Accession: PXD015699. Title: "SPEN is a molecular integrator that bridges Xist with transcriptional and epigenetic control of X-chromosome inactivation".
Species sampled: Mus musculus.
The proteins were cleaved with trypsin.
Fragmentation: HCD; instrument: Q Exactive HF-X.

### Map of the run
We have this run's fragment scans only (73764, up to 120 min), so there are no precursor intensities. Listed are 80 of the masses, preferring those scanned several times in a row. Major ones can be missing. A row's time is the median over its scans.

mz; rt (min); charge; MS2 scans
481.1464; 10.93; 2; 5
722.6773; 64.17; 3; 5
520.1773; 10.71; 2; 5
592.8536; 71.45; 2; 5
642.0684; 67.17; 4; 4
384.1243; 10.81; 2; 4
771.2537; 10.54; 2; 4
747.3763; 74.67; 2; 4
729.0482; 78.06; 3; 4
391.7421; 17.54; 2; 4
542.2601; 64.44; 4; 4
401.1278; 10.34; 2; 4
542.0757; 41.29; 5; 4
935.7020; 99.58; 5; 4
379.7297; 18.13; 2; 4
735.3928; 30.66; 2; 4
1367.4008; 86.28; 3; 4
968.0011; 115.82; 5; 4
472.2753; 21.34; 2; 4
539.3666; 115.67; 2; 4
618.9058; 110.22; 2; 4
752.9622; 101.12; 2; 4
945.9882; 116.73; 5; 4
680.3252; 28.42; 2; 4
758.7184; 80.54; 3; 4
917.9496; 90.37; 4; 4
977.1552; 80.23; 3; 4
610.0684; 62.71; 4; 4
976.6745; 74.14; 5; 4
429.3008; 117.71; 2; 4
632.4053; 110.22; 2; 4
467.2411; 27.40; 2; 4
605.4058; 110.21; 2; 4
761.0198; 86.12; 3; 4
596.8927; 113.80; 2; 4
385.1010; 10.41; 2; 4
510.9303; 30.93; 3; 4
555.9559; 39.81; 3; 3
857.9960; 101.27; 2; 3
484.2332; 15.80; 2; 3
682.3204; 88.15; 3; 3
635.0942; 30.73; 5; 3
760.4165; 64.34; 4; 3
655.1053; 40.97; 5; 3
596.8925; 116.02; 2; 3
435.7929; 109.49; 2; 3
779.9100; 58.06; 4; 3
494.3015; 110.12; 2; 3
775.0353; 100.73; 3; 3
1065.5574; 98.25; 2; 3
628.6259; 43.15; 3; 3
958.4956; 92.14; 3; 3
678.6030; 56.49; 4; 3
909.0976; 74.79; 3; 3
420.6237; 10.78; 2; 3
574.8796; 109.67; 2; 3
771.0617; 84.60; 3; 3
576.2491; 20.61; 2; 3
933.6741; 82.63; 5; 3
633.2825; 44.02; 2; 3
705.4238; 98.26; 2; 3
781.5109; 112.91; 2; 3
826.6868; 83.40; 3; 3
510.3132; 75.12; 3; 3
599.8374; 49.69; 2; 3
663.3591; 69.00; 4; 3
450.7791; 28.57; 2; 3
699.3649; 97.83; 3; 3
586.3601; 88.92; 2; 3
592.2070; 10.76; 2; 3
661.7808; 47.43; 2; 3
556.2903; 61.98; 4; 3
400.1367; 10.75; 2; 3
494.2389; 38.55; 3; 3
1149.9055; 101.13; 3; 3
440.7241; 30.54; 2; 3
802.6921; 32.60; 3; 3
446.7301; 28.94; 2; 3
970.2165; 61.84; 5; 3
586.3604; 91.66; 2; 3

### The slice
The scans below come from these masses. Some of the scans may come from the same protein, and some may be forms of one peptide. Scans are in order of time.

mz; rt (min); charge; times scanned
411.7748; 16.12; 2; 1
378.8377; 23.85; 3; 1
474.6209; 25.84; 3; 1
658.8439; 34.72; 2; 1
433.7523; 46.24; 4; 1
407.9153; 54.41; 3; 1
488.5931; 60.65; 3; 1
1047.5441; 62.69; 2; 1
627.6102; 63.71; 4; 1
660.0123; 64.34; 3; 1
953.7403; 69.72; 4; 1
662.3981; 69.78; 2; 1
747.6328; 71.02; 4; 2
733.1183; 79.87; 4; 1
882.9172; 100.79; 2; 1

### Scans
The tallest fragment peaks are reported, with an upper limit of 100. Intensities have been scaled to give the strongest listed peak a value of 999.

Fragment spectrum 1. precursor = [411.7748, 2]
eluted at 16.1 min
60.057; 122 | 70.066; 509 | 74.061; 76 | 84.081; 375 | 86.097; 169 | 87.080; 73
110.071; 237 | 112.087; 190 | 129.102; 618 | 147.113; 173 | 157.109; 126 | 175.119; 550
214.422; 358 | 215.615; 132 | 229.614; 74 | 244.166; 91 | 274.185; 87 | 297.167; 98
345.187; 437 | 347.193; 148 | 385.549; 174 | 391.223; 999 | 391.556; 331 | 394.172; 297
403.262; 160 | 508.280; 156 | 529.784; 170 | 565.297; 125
Proposed sequence: none found

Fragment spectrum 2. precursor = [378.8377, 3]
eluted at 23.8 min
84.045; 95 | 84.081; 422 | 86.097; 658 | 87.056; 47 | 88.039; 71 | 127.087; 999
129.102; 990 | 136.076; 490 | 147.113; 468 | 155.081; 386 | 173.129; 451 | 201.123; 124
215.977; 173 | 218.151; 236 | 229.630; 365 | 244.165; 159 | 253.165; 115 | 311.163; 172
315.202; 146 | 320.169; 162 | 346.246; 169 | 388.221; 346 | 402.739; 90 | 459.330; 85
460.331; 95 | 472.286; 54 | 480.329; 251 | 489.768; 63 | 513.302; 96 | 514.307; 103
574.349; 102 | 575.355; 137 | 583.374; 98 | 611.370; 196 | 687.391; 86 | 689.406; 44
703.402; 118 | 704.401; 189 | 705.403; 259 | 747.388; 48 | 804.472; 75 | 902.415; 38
Proposed sequence: no confident match

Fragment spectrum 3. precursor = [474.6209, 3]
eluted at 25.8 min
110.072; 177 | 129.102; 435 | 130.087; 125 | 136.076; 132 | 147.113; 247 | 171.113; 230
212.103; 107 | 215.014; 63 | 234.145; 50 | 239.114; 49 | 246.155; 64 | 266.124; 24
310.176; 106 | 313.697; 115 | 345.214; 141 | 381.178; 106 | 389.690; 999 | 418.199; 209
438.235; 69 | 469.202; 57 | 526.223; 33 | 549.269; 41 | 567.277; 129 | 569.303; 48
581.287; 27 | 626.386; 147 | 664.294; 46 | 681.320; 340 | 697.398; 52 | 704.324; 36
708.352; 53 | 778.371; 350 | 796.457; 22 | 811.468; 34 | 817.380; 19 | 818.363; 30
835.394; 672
Proposed sequence: KPQNTKVPALPTK - 0.90
From: G2/mitotic-specific cyclin-B2 (Ccnb2, P30276)
Matched peaks: 129.102 -> y1-H2O+, 130.087 -> y1-NH3+, 147.113 -> y1+, 313.697 -> y6++, 345.214 -> y3+, 569.303 -> b5+, 626.386 -> y6+, 697.398 -> b6+

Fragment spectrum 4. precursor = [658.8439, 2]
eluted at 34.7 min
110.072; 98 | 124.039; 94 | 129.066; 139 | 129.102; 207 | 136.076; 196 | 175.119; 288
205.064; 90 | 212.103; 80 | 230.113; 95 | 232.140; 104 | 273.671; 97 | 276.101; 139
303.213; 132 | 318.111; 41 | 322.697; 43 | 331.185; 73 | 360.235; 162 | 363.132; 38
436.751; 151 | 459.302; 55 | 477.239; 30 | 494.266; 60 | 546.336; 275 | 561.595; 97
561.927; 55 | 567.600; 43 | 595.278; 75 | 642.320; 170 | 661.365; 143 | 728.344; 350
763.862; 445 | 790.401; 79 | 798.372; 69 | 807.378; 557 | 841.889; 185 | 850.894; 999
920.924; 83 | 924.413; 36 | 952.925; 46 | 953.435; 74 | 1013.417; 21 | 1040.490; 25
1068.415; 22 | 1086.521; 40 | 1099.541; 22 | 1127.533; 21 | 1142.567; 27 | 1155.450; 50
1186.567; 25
Proposed sequence: GADIDAVDIKSGR - 0.30; else SKYHPDEVGKR with an M+1 precursor - 0.20
From: B-cell lymphoma 3 protein homolog (Bcl3, Q9Z2F6), if the peptide is right
Matched peaks (best match): 129.066 -> b2+, 175.119 -> y1+, 232.140 -> y2+, 1142.567 -> b12+

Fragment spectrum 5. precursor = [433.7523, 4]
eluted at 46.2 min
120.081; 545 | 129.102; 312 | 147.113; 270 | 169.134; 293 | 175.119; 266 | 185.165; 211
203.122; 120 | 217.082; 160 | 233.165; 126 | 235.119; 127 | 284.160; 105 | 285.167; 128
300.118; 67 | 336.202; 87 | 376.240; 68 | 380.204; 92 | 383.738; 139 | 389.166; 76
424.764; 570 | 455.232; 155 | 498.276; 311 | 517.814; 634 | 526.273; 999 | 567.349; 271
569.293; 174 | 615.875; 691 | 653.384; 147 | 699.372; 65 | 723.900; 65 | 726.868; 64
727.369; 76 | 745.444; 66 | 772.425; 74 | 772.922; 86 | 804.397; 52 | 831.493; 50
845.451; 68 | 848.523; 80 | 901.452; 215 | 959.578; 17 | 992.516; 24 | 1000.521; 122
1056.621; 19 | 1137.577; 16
Proposed sequence: ATDTLPVSVPHVIARR - 0.90
From: Actin-related protein 8 (Actr8, Q8R2S9)
Matched peaks: 175.119 -> y1+, 284.160 -> internal PVS, 376.240 -> y6++, 389.166 -> b4+, 424.764 -> y7++, 517.814 -> y9++, 567.349 -> y10++, 615.875 -> y11++, 831.493 -> y7-NH3+, 848.523 -> y7+
Probable second peptide in the scan: AGRPSGPPGRLQFSDVHFLK/5 at m/z 434.04, with 147.113 -> y1+, 285.167 -> b3+, 526.273 -> b6+, 845.451 -> y7+, 992.516 -> y8+

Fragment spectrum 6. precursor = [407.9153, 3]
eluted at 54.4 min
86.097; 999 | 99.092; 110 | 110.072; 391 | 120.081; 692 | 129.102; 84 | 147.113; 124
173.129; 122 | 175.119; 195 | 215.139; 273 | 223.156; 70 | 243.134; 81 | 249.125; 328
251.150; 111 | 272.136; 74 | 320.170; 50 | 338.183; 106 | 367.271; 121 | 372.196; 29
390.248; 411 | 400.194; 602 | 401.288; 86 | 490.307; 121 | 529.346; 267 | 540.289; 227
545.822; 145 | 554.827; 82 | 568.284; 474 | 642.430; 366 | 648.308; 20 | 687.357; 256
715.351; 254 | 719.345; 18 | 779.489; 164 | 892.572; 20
Proposed sequence: LESLHLQLIR - 0.99
From: BEN domain-containing protein 3 (Bend3, Q6PAL0)
Matched peaks: 86.097 -> immonium L/I, 110.072 -> immonium H, 175.119 -> y1+, 215.139 -> a2+, 223.156 -> internal LH-CO, 243.134 -> b2+, 251.150 -> internal LH, 320.170 -> internal SLH-H2O, 338.183 -> internal SLH, 390.248 -> y6++, 401.288 -> y3+, 490.307 -> y8++, 529.346 -> y4+, 545.822 -> y9-H2O++, 554.827 -> y9++, 642.430 -> y5+, 779.489 -> y6+, 892.572 -> y7+

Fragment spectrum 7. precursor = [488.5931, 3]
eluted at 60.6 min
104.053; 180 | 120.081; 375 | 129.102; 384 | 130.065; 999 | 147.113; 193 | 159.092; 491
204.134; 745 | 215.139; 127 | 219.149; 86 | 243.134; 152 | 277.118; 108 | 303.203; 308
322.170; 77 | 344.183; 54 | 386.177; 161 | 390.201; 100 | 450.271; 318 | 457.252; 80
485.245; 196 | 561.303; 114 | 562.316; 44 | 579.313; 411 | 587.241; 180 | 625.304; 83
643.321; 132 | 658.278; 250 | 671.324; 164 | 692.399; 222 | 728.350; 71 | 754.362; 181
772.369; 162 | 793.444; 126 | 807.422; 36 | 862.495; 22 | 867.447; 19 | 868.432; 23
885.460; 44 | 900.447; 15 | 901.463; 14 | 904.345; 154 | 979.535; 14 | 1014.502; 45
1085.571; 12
Proposed sequence: NDRVWTLEFVGK - 0.99
From: BEN domain-containing protein 3 (Bend3, Q6PAL0)
Matched peaks: 120.081 -> immonium F, 129.102 -> y1-H2O+, 147.113 -> y1+, 159.092 -> immonium W, 204.134 -> y2+, 215.139 -> internal TL, 243.134 -> internal LE, 277.118 -> internal EF, 303.203 -> y3+, 344.183 -> internal TLE, 386.177 -> b3+, 390.201 -> internal LEF, 450.271 -> y4+, 457.252 -> a4+, 485.245 -> b4+, 561.303 -> y5-H2O+, 579.313 -> y5+, 671.324 -> b5+, 692.399 -> y6+, 754.362 -> b6-H2O+, 772.369 -> b6+, 793.444 -> y7+, 867.447 -> b7-H2O+, 868.432 -> b7-NH3+, 885.460 -> b7+, 979.535 -> y8+, 1014.502 -> b8+

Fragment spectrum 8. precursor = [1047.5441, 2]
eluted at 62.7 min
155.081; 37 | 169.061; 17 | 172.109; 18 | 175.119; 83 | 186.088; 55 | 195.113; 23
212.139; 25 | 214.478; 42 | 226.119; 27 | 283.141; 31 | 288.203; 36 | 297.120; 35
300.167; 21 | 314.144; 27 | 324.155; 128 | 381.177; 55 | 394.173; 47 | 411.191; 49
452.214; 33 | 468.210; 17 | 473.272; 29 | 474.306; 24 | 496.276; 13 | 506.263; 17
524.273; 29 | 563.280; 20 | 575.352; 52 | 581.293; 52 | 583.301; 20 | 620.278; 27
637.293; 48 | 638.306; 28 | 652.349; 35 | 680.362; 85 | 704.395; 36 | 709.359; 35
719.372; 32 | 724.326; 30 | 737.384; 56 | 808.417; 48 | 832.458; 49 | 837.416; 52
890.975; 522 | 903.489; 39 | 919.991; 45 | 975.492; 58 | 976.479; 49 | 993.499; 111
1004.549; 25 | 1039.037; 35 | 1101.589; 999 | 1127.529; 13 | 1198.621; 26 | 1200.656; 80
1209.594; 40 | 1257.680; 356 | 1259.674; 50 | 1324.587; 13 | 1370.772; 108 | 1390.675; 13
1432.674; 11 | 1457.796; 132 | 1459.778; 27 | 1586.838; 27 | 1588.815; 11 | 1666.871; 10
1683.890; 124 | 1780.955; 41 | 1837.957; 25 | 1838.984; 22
Proposed sequence: GQAGPPESLGVPTAQETSVLR - 0.99
From: Nuclear receptor corepressor 2 (Ncor2, F8VQL9)
Matched peaks: 155.081 -> internal GP, 169.061 -> b2-NH3+, 175.119 -> y1+, 186.088 -> b2+, 195.113 -> internal PP, 226.119 -> internal AGP, 288.203 -> y2+, 297.120 -> b4-NH3+, 314.144 -> b4+, 324.155 -> internal PPE, 381.177 -> internal GPPE, 394.173 -> b5-NH3+, 411.191 -> internal PPES, 474.306 -> y4+, 524.273 -> internal PPESL, 575.352 -> y5+, 581.293 -> internal PPESLG, 637.293 -> b7+, 704.395 -> y6+, 724.326 -> b8+, 832.458 -> y7+, 837.416 -> b9+, 890.975 -> y17++, 903.489 -> y8+, 975.492 -> b11-H2O+, 976.479 -> b11-NH3+, 993.499 -> b11+, 1004.549 -> y9+, 1039.037 -> prec-NH3++, 1101.589 -> y10+, 1200.656 -> y11+, 1257.680 -> y12+, 1370.772 -> y13+, 1457.796 -> y14+, 1586.838 -> y15+, 1666.871 -> y16-NH3+, 1683.890 -> y16+, 1780.955 -> y17+, 1837.957 -> y18+

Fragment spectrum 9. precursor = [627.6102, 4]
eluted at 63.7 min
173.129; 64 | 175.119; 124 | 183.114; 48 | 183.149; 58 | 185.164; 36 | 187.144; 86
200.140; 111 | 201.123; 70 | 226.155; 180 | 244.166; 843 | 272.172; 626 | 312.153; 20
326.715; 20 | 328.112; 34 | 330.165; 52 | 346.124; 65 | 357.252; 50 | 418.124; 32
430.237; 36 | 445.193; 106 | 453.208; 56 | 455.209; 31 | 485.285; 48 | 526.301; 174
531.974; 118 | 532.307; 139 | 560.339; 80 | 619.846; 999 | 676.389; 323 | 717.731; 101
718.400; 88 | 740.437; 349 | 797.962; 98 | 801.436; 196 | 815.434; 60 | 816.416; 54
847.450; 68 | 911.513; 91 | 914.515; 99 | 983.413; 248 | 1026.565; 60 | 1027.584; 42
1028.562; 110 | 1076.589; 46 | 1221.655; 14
Proposed sequence: (ac)-ALLRRPTVSSDLKNIDTEVIPK - 0.90
From: G2/mitotic-specific cyclin-B2 (Ccnb2, P30276)
Matched peaks: 173.129 -> internal TV-CO, 183.114 -> internal TV-H2O, 201.123 -> internal TV, 226.155 -> y2-H2O+, 244.166 -> y2+, 312.153 -> internal IDT-H2O, 326.715 -> b5++, 328.112 -> internal DTE-H2O, 330.165 -> internal IDT, 346.124 -> internal DTE, 357.252 -> y3+, 445.193 -> internal DTEV, 531.974 -> b14+++, 532.307 -> b14+++ M+1, 619.846 -> b11++, 676.389 -> b12++, 717.731 -> b19+++, 740.437 -> b13++, 801.436 -> y7+, 911.513 -> b16++, 914.515 -> y8+, 1026.565 -> b18++, 1028.562 -> y9+, 1221.655 -> b11-NH3+

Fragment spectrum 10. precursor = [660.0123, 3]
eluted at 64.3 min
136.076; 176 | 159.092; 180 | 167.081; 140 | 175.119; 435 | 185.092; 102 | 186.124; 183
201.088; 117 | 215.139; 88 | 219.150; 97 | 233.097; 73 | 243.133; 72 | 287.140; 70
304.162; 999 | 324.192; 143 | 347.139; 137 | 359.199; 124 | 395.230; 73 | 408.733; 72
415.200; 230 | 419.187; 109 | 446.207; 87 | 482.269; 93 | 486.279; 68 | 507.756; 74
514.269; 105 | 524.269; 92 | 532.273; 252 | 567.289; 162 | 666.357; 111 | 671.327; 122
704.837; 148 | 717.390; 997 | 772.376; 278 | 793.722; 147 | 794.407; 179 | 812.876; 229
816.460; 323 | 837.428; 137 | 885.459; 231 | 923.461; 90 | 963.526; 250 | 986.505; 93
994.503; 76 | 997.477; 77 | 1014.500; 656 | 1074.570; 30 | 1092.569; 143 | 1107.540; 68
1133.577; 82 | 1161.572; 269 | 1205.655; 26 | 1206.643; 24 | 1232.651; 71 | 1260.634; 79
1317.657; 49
Proposed sequence: NDRVWTLEFVGKLDER with an M+1 precursor - 0.99
From: BEN domain-containing protein 3 (Bend3, Q6PAL0)
Matched peaks: 159.092 -> immonium W, 175.119 -> y1+, 186.124 -> internal GK, 215.139 -> internal TL, 243.133 -> internal LE, 304.162 -> y2+, 359.199 -> y6++, 408.733 -> y7++, 419.187 -> y3+, 482.269 -> y8++, 507.756 -> b8++, 532.273 -> y4+, 671.327 -> b5+, 717.390 -> y6+, 772.376 -> b6+, 816.460 -> y7+, 885.459 -> b7+, 963.526 -> y8+, 986.505 -> a8+, 997.477 -> b8-NH3+, 1014.500 -> b8+, 1092.569 -> y9+, 1133.577 -> a9+, 1161.572 -> b9+, 1205.655 -> y10+, 1232.651 -> a10+, 1260.634 -> b10+, 1317.657 -> b11+

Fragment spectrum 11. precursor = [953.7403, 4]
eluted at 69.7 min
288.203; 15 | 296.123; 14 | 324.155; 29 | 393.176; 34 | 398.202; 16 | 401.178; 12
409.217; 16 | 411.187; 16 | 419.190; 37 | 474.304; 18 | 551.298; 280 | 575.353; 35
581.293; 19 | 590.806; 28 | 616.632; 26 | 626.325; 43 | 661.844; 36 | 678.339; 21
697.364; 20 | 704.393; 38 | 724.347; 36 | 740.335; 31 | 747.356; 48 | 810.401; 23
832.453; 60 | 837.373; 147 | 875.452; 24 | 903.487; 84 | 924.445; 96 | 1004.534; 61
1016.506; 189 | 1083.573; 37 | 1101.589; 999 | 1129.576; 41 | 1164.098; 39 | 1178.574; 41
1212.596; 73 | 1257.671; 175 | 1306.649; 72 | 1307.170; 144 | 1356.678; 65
Against scan 8, this peptide measures about 1717.86 Da heavier. Recurring here: that scan's y4+, y5+, y6+, y7+, y8+, y9+, y10+ and y12+.
Proposed sequence: LAPFSGVKQEQLS(ph)PRGQAGPPESLGVPTAQETSVLR - 0.65; else LAPFS(ph)GVKQEQLSPRGQAGPPESLGVPTAQETSVLR - 0.15
From: Nuclear receptor corepressor 2 (Ncor2, F8VQL9), if the peptide is right
Matched peaks (best match): 288.203 -> y2+, 324.155 -> internal PPE, 398.202 -> internal PTAQ, 411.187 -> internal PPES, 474.304 -> y4+, 551.298 -> y10++, 575.353 -> y5+, 581.293 -> internal PPESLG, 704.393 -> y6+, 724.347 -> b13-H2O++, 832.453 -> y7+, 903.487 -> y8+, 1004.534 -> y9+, 1016.506 -> b19++, 1083.573 -> y10-H2O+, 1101.589 -> y10+, 1212.596 -> b23-H2O++, 1257.671 -> y12+, 1306.649 -> b25++

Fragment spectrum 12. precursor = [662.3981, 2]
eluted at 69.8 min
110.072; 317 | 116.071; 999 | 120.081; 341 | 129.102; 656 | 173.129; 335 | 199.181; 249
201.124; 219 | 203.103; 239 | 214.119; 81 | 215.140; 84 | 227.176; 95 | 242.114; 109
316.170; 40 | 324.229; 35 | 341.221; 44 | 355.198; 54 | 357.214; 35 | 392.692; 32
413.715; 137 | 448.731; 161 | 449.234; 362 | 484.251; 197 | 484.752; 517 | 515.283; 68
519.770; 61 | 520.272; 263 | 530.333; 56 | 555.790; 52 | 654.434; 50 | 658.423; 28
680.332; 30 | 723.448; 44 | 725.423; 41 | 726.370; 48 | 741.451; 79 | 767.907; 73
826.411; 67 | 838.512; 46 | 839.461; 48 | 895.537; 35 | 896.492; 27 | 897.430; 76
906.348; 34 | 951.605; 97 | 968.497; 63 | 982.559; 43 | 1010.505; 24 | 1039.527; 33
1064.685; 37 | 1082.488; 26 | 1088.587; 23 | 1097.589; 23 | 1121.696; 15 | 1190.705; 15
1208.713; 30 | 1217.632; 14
Proposed sequence: IIKDLASPLLGSP - 0.99
From: G2/mitotic-specific cyclin-B2 (Ccnb2, P30276)
Matched peaks: 116.071 -> y1+, 199.181 -> a2+, 203.103 -> y2+, 227.176 -> b2+, 242.114 -> y3-H2O+, 324.229 -> internal PLL, 355.198 -> y4-H2O+, 357.214 -> internal IKD, 723.448 -> b7-H2O+, 741.451 -> b7+, 838.512 -> b8+, 1064.685 -> b10+, 1121.696 -> b11+, 1190.705 -> b12-H2O+

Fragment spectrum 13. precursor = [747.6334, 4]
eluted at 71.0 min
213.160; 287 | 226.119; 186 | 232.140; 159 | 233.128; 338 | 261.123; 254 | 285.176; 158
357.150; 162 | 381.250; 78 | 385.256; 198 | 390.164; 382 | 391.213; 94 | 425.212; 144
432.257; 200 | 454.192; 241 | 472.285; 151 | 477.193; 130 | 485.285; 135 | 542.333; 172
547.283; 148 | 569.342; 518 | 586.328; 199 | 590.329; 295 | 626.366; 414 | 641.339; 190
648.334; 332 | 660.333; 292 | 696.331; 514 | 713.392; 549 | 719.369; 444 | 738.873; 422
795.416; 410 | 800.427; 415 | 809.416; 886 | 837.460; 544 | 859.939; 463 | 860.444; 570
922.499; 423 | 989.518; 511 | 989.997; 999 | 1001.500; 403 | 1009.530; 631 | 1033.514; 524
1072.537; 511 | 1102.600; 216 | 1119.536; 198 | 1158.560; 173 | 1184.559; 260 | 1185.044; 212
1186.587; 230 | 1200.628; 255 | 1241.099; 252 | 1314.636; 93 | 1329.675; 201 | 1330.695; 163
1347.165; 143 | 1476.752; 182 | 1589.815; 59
Proposed sequence: KNPPSGDLLSPYELFEKANSSSGPSPLR - 0.99
From: BEN domain-containing protein 3 (Bend3, Q6PAL0)
Matched peaks: 226.119 -> b2-NH3+, 233.128 -> internal PY-CO, 261.123 -> internal PY, 285.176 -> y5++, 385.256 -> y3+, 390.164 -> internal PYE, 454.192 -> internal PPSGD, 472.285 -> y4+, 569.342 -> y5+, 626.366 -> y6+, 660.333 -> y18+++, 696.331 -> b7+, 713.392 -> y7+, 738.873 -> y14++, 795.416 -> y15++, 800.427 -> y8+, 809.416 -> b8+, 859.939 -> y16++, 860.444 -> y16++ M+1, 922.499 -> b9+, 989.997 -> y18++, 1001.500 -> y10+, 1009.530 -> b10+, 1033.514 -> y19++, 1072.537 -> y11+, 1200.628 -> y12+, 1329.675 -> y13+, 1476.752 -> y14+, 1589.815 -> y15+
Probable second peptide in the scan: VLLMELEEARGNHVIRDEEVSSADISSSSEVISQHLVSYR/6 at m/z 748.21, with 213.160 -> b2+, 425.212 -> y3+, 586.328 -> b5+, 989.518 -> y8+, 1102.600 -> y9+

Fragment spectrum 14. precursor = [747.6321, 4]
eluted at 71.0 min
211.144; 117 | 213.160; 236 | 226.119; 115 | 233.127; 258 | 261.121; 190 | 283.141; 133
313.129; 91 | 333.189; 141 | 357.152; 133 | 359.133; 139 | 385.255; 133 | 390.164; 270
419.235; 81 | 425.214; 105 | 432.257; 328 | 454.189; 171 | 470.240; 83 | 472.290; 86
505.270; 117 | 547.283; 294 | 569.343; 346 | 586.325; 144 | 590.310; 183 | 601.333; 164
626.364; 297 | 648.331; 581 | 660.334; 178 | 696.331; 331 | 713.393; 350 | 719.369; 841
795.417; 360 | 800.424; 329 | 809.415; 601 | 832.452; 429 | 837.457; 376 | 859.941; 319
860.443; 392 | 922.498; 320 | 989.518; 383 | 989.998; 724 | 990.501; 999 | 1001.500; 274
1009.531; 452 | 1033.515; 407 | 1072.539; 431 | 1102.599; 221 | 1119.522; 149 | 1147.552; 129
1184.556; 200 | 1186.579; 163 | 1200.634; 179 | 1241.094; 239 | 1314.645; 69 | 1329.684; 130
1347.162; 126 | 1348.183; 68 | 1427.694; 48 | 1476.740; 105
Same precursor as scan 13 and at about the same time. Shared peaks include scan 13's y12+, y13+, y14+, y15++, y16++, y18++, y18+++ and y19++.
Proposed sequence: KNPPSGDLLSPYELFEKANSSSGPSPLR - 0.99
From: BEN domain-containing protein 3 (Bend3, Q6PAL0)
Matched peaks: 211.144 -> internal PL, 226.119 -> b2-NH3+, 233.127 -> internal PY-CO, 261.121 -> internal PY, 385.255 -> y3+, 390.164 -> internal PYE, 419.235 -> b4-H2O+, 472.290 -> y4+, 505.270 -> b10++, 569.343 -> y5+, 626.364 -> y6+, 660.334 -> y18+++, 696.331 -> b7+, 713.393 -> y7+, 795.417 -> y15++, 800.424 -> y8+, 809.415 -> b8+, 859.941 -> y16++, 860.443 -> y16++ M+1, 922.498 -> b9+, 989.998 -> y18++, 990.501 -> y18++ M+1, 1001.500 -> y10+, 1009.531 -> b10+, 1033.515 -> y19++, 1072.539 -> y11+, 1200.634 -> y12+, 1329.684 -> y13+, 1476.740 -> y14+
Probable second peptide in the scan: VLLMELEEARGNHVIRDEEVSSADISSSSEVISQHLVSYR/6 at m/z 748.21, with 213.160 -> b2+, 425.214 -> y3+, 586.325 -> b5+, 989.518 -> y8+, 1102.599 -> y9+

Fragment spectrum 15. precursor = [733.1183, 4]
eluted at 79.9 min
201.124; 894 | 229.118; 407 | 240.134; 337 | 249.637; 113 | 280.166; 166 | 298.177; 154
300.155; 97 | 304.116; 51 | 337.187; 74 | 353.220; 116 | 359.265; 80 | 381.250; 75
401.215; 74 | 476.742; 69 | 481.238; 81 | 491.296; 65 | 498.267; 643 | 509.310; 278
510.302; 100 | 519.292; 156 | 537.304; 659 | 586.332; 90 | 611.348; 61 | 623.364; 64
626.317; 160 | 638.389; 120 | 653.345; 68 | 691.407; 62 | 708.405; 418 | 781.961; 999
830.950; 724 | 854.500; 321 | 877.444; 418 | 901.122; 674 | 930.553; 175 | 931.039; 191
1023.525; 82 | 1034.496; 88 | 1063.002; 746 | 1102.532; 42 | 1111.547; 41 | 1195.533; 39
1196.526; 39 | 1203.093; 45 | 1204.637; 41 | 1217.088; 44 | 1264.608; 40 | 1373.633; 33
Proposed sequence: DLASYAINPERFREEFEGPPLPPER - 0.90
From: BEN domain-containing protein 3 (Bend3, Q6PAL0)
Matched peaks: 201.124 -> a2+, 229.118 -> b2+, 249.637 -> y4++, 300.155 -> b3+, 401.215 -> y3+, 481.238 -> y4-NH3+, 498.267 -> y4+, 611.348 -> y5+, 708.405 -> y6+, 877.444 -> y22+++, 901.122 -> y23+++, 1034.496 -> b17++, 1063.002 -> b18++, 1102.532 -> b19-H2O++

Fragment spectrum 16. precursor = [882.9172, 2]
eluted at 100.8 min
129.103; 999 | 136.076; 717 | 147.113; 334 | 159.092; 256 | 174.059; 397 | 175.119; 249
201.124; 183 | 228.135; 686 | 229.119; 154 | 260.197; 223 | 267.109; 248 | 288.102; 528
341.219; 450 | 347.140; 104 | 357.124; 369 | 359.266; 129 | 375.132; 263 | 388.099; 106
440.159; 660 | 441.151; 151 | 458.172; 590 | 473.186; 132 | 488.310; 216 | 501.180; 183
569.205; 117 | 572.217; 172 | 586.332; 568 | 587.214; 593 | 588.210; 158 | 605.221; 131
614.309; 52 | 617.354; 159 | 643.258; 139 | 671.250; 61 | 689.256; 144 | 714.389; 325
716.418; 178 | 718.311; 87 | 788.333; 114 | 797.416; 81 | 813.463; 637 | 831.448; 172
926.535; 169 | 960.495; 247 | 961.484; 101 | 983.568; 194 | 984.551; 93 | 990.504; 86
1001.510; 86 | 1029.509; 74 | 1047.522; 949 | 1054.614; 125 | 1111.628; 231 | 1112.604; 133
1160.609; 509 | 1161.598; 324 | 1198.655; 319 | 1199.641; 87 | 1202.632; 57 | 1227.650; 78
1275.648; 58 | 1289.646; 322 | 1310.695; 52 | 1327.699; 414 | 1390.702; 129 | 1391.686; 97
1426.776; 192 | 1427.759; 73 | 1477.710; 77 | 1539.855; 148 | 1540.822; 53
Proposed sequence: (ac)-MNSTEISEDVEEVLK - 0.99
From: BEN domain-containing protein 3 (Bend3, Q6PAL0)
Matched peaks: 129.103 -> y1-H2O+, 147.113 -> y1+, 174.059 -> b1+, 260.197 -> y2+, 288.102 -> b2+, 347.140 -> a3+, 357.124 -> b3-H2O+, 359.266 -> y3+, 375.132 -> b3+, 458.172 -> b4-H2O+, 473.186 -> internal EDVE, 488.310 -> y4+, 587.214 -> b5-H2O+, 605.221 -> b5+, 617.354 -> y5+, 716.418 -> y6+, 718.311 -> b6+, 831.448 -> y7+, 960.495 -> y8+, 1029.509 -> y9-H2O+, 1047.522 -> y9+, 1160.609 -> y10+, 1289.646 -> y11+, 1390.702 -> y12+

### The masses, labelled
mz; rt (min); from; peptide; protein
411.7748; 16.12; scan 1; no label; -
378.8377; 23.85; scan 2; no label; -
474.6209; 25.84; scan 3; KPQNTKVPALPTK; Ccnb2
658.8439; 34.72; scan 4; GADIDAVDIKSGR (only a guess); Bcl3, if the peptide is right
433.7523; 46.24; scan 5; ATDTLPVSVPHVIARR; Actr8
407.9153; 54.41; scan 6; LESLHLQLIR; Bend3
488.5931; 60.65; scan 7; NDRVWTLEFVGK; Bend3
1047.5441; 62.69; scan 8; GQAGPPESLGVPTAQETSVLR; Ncor2
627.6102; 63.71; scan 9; (ac)-ALLRRPTVSSDLKNIDTEVIPK; Ccnb2
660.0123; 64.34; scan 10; NDRVWTLEFVGKLDER with an M+1 precursor; Bend3
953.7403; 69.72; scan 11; LAPFSGVKQEQLS(ph)PRGQAGPPESLGVPTAQETSVLR (uncertain); Ncor2, if the peptide is right
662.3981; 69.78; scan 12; IIKDLASPLLGSP; Ccnb2
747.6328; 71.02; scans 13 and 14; KNPPSGDLLSPYELFEKANSSSGPSPLR; Bend3
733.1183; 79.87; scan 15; DLASYAINPERFREEFEGPPLPPER; Bend3
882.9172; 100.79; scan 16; (ac)-MNSTEISEDVEEVLK; Bend3

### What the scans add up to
- Scans 3, 9 and 12: 3 peptides of G2/mitotic-specific cyclin-B2 (Ccnb2, P30276). These scans cover residues 2-23, 52-64 and 386-398 of its 398 residues.
- Scans 6, 7, 10, 13, 14, 15 and 16: 6 peptides of BEN domain-containing protein 3 (Bend3, Q6PAL0). These scans cover residues 1-15, 140-167, 296-305, 624-639 and 666-690 of its 825 residues.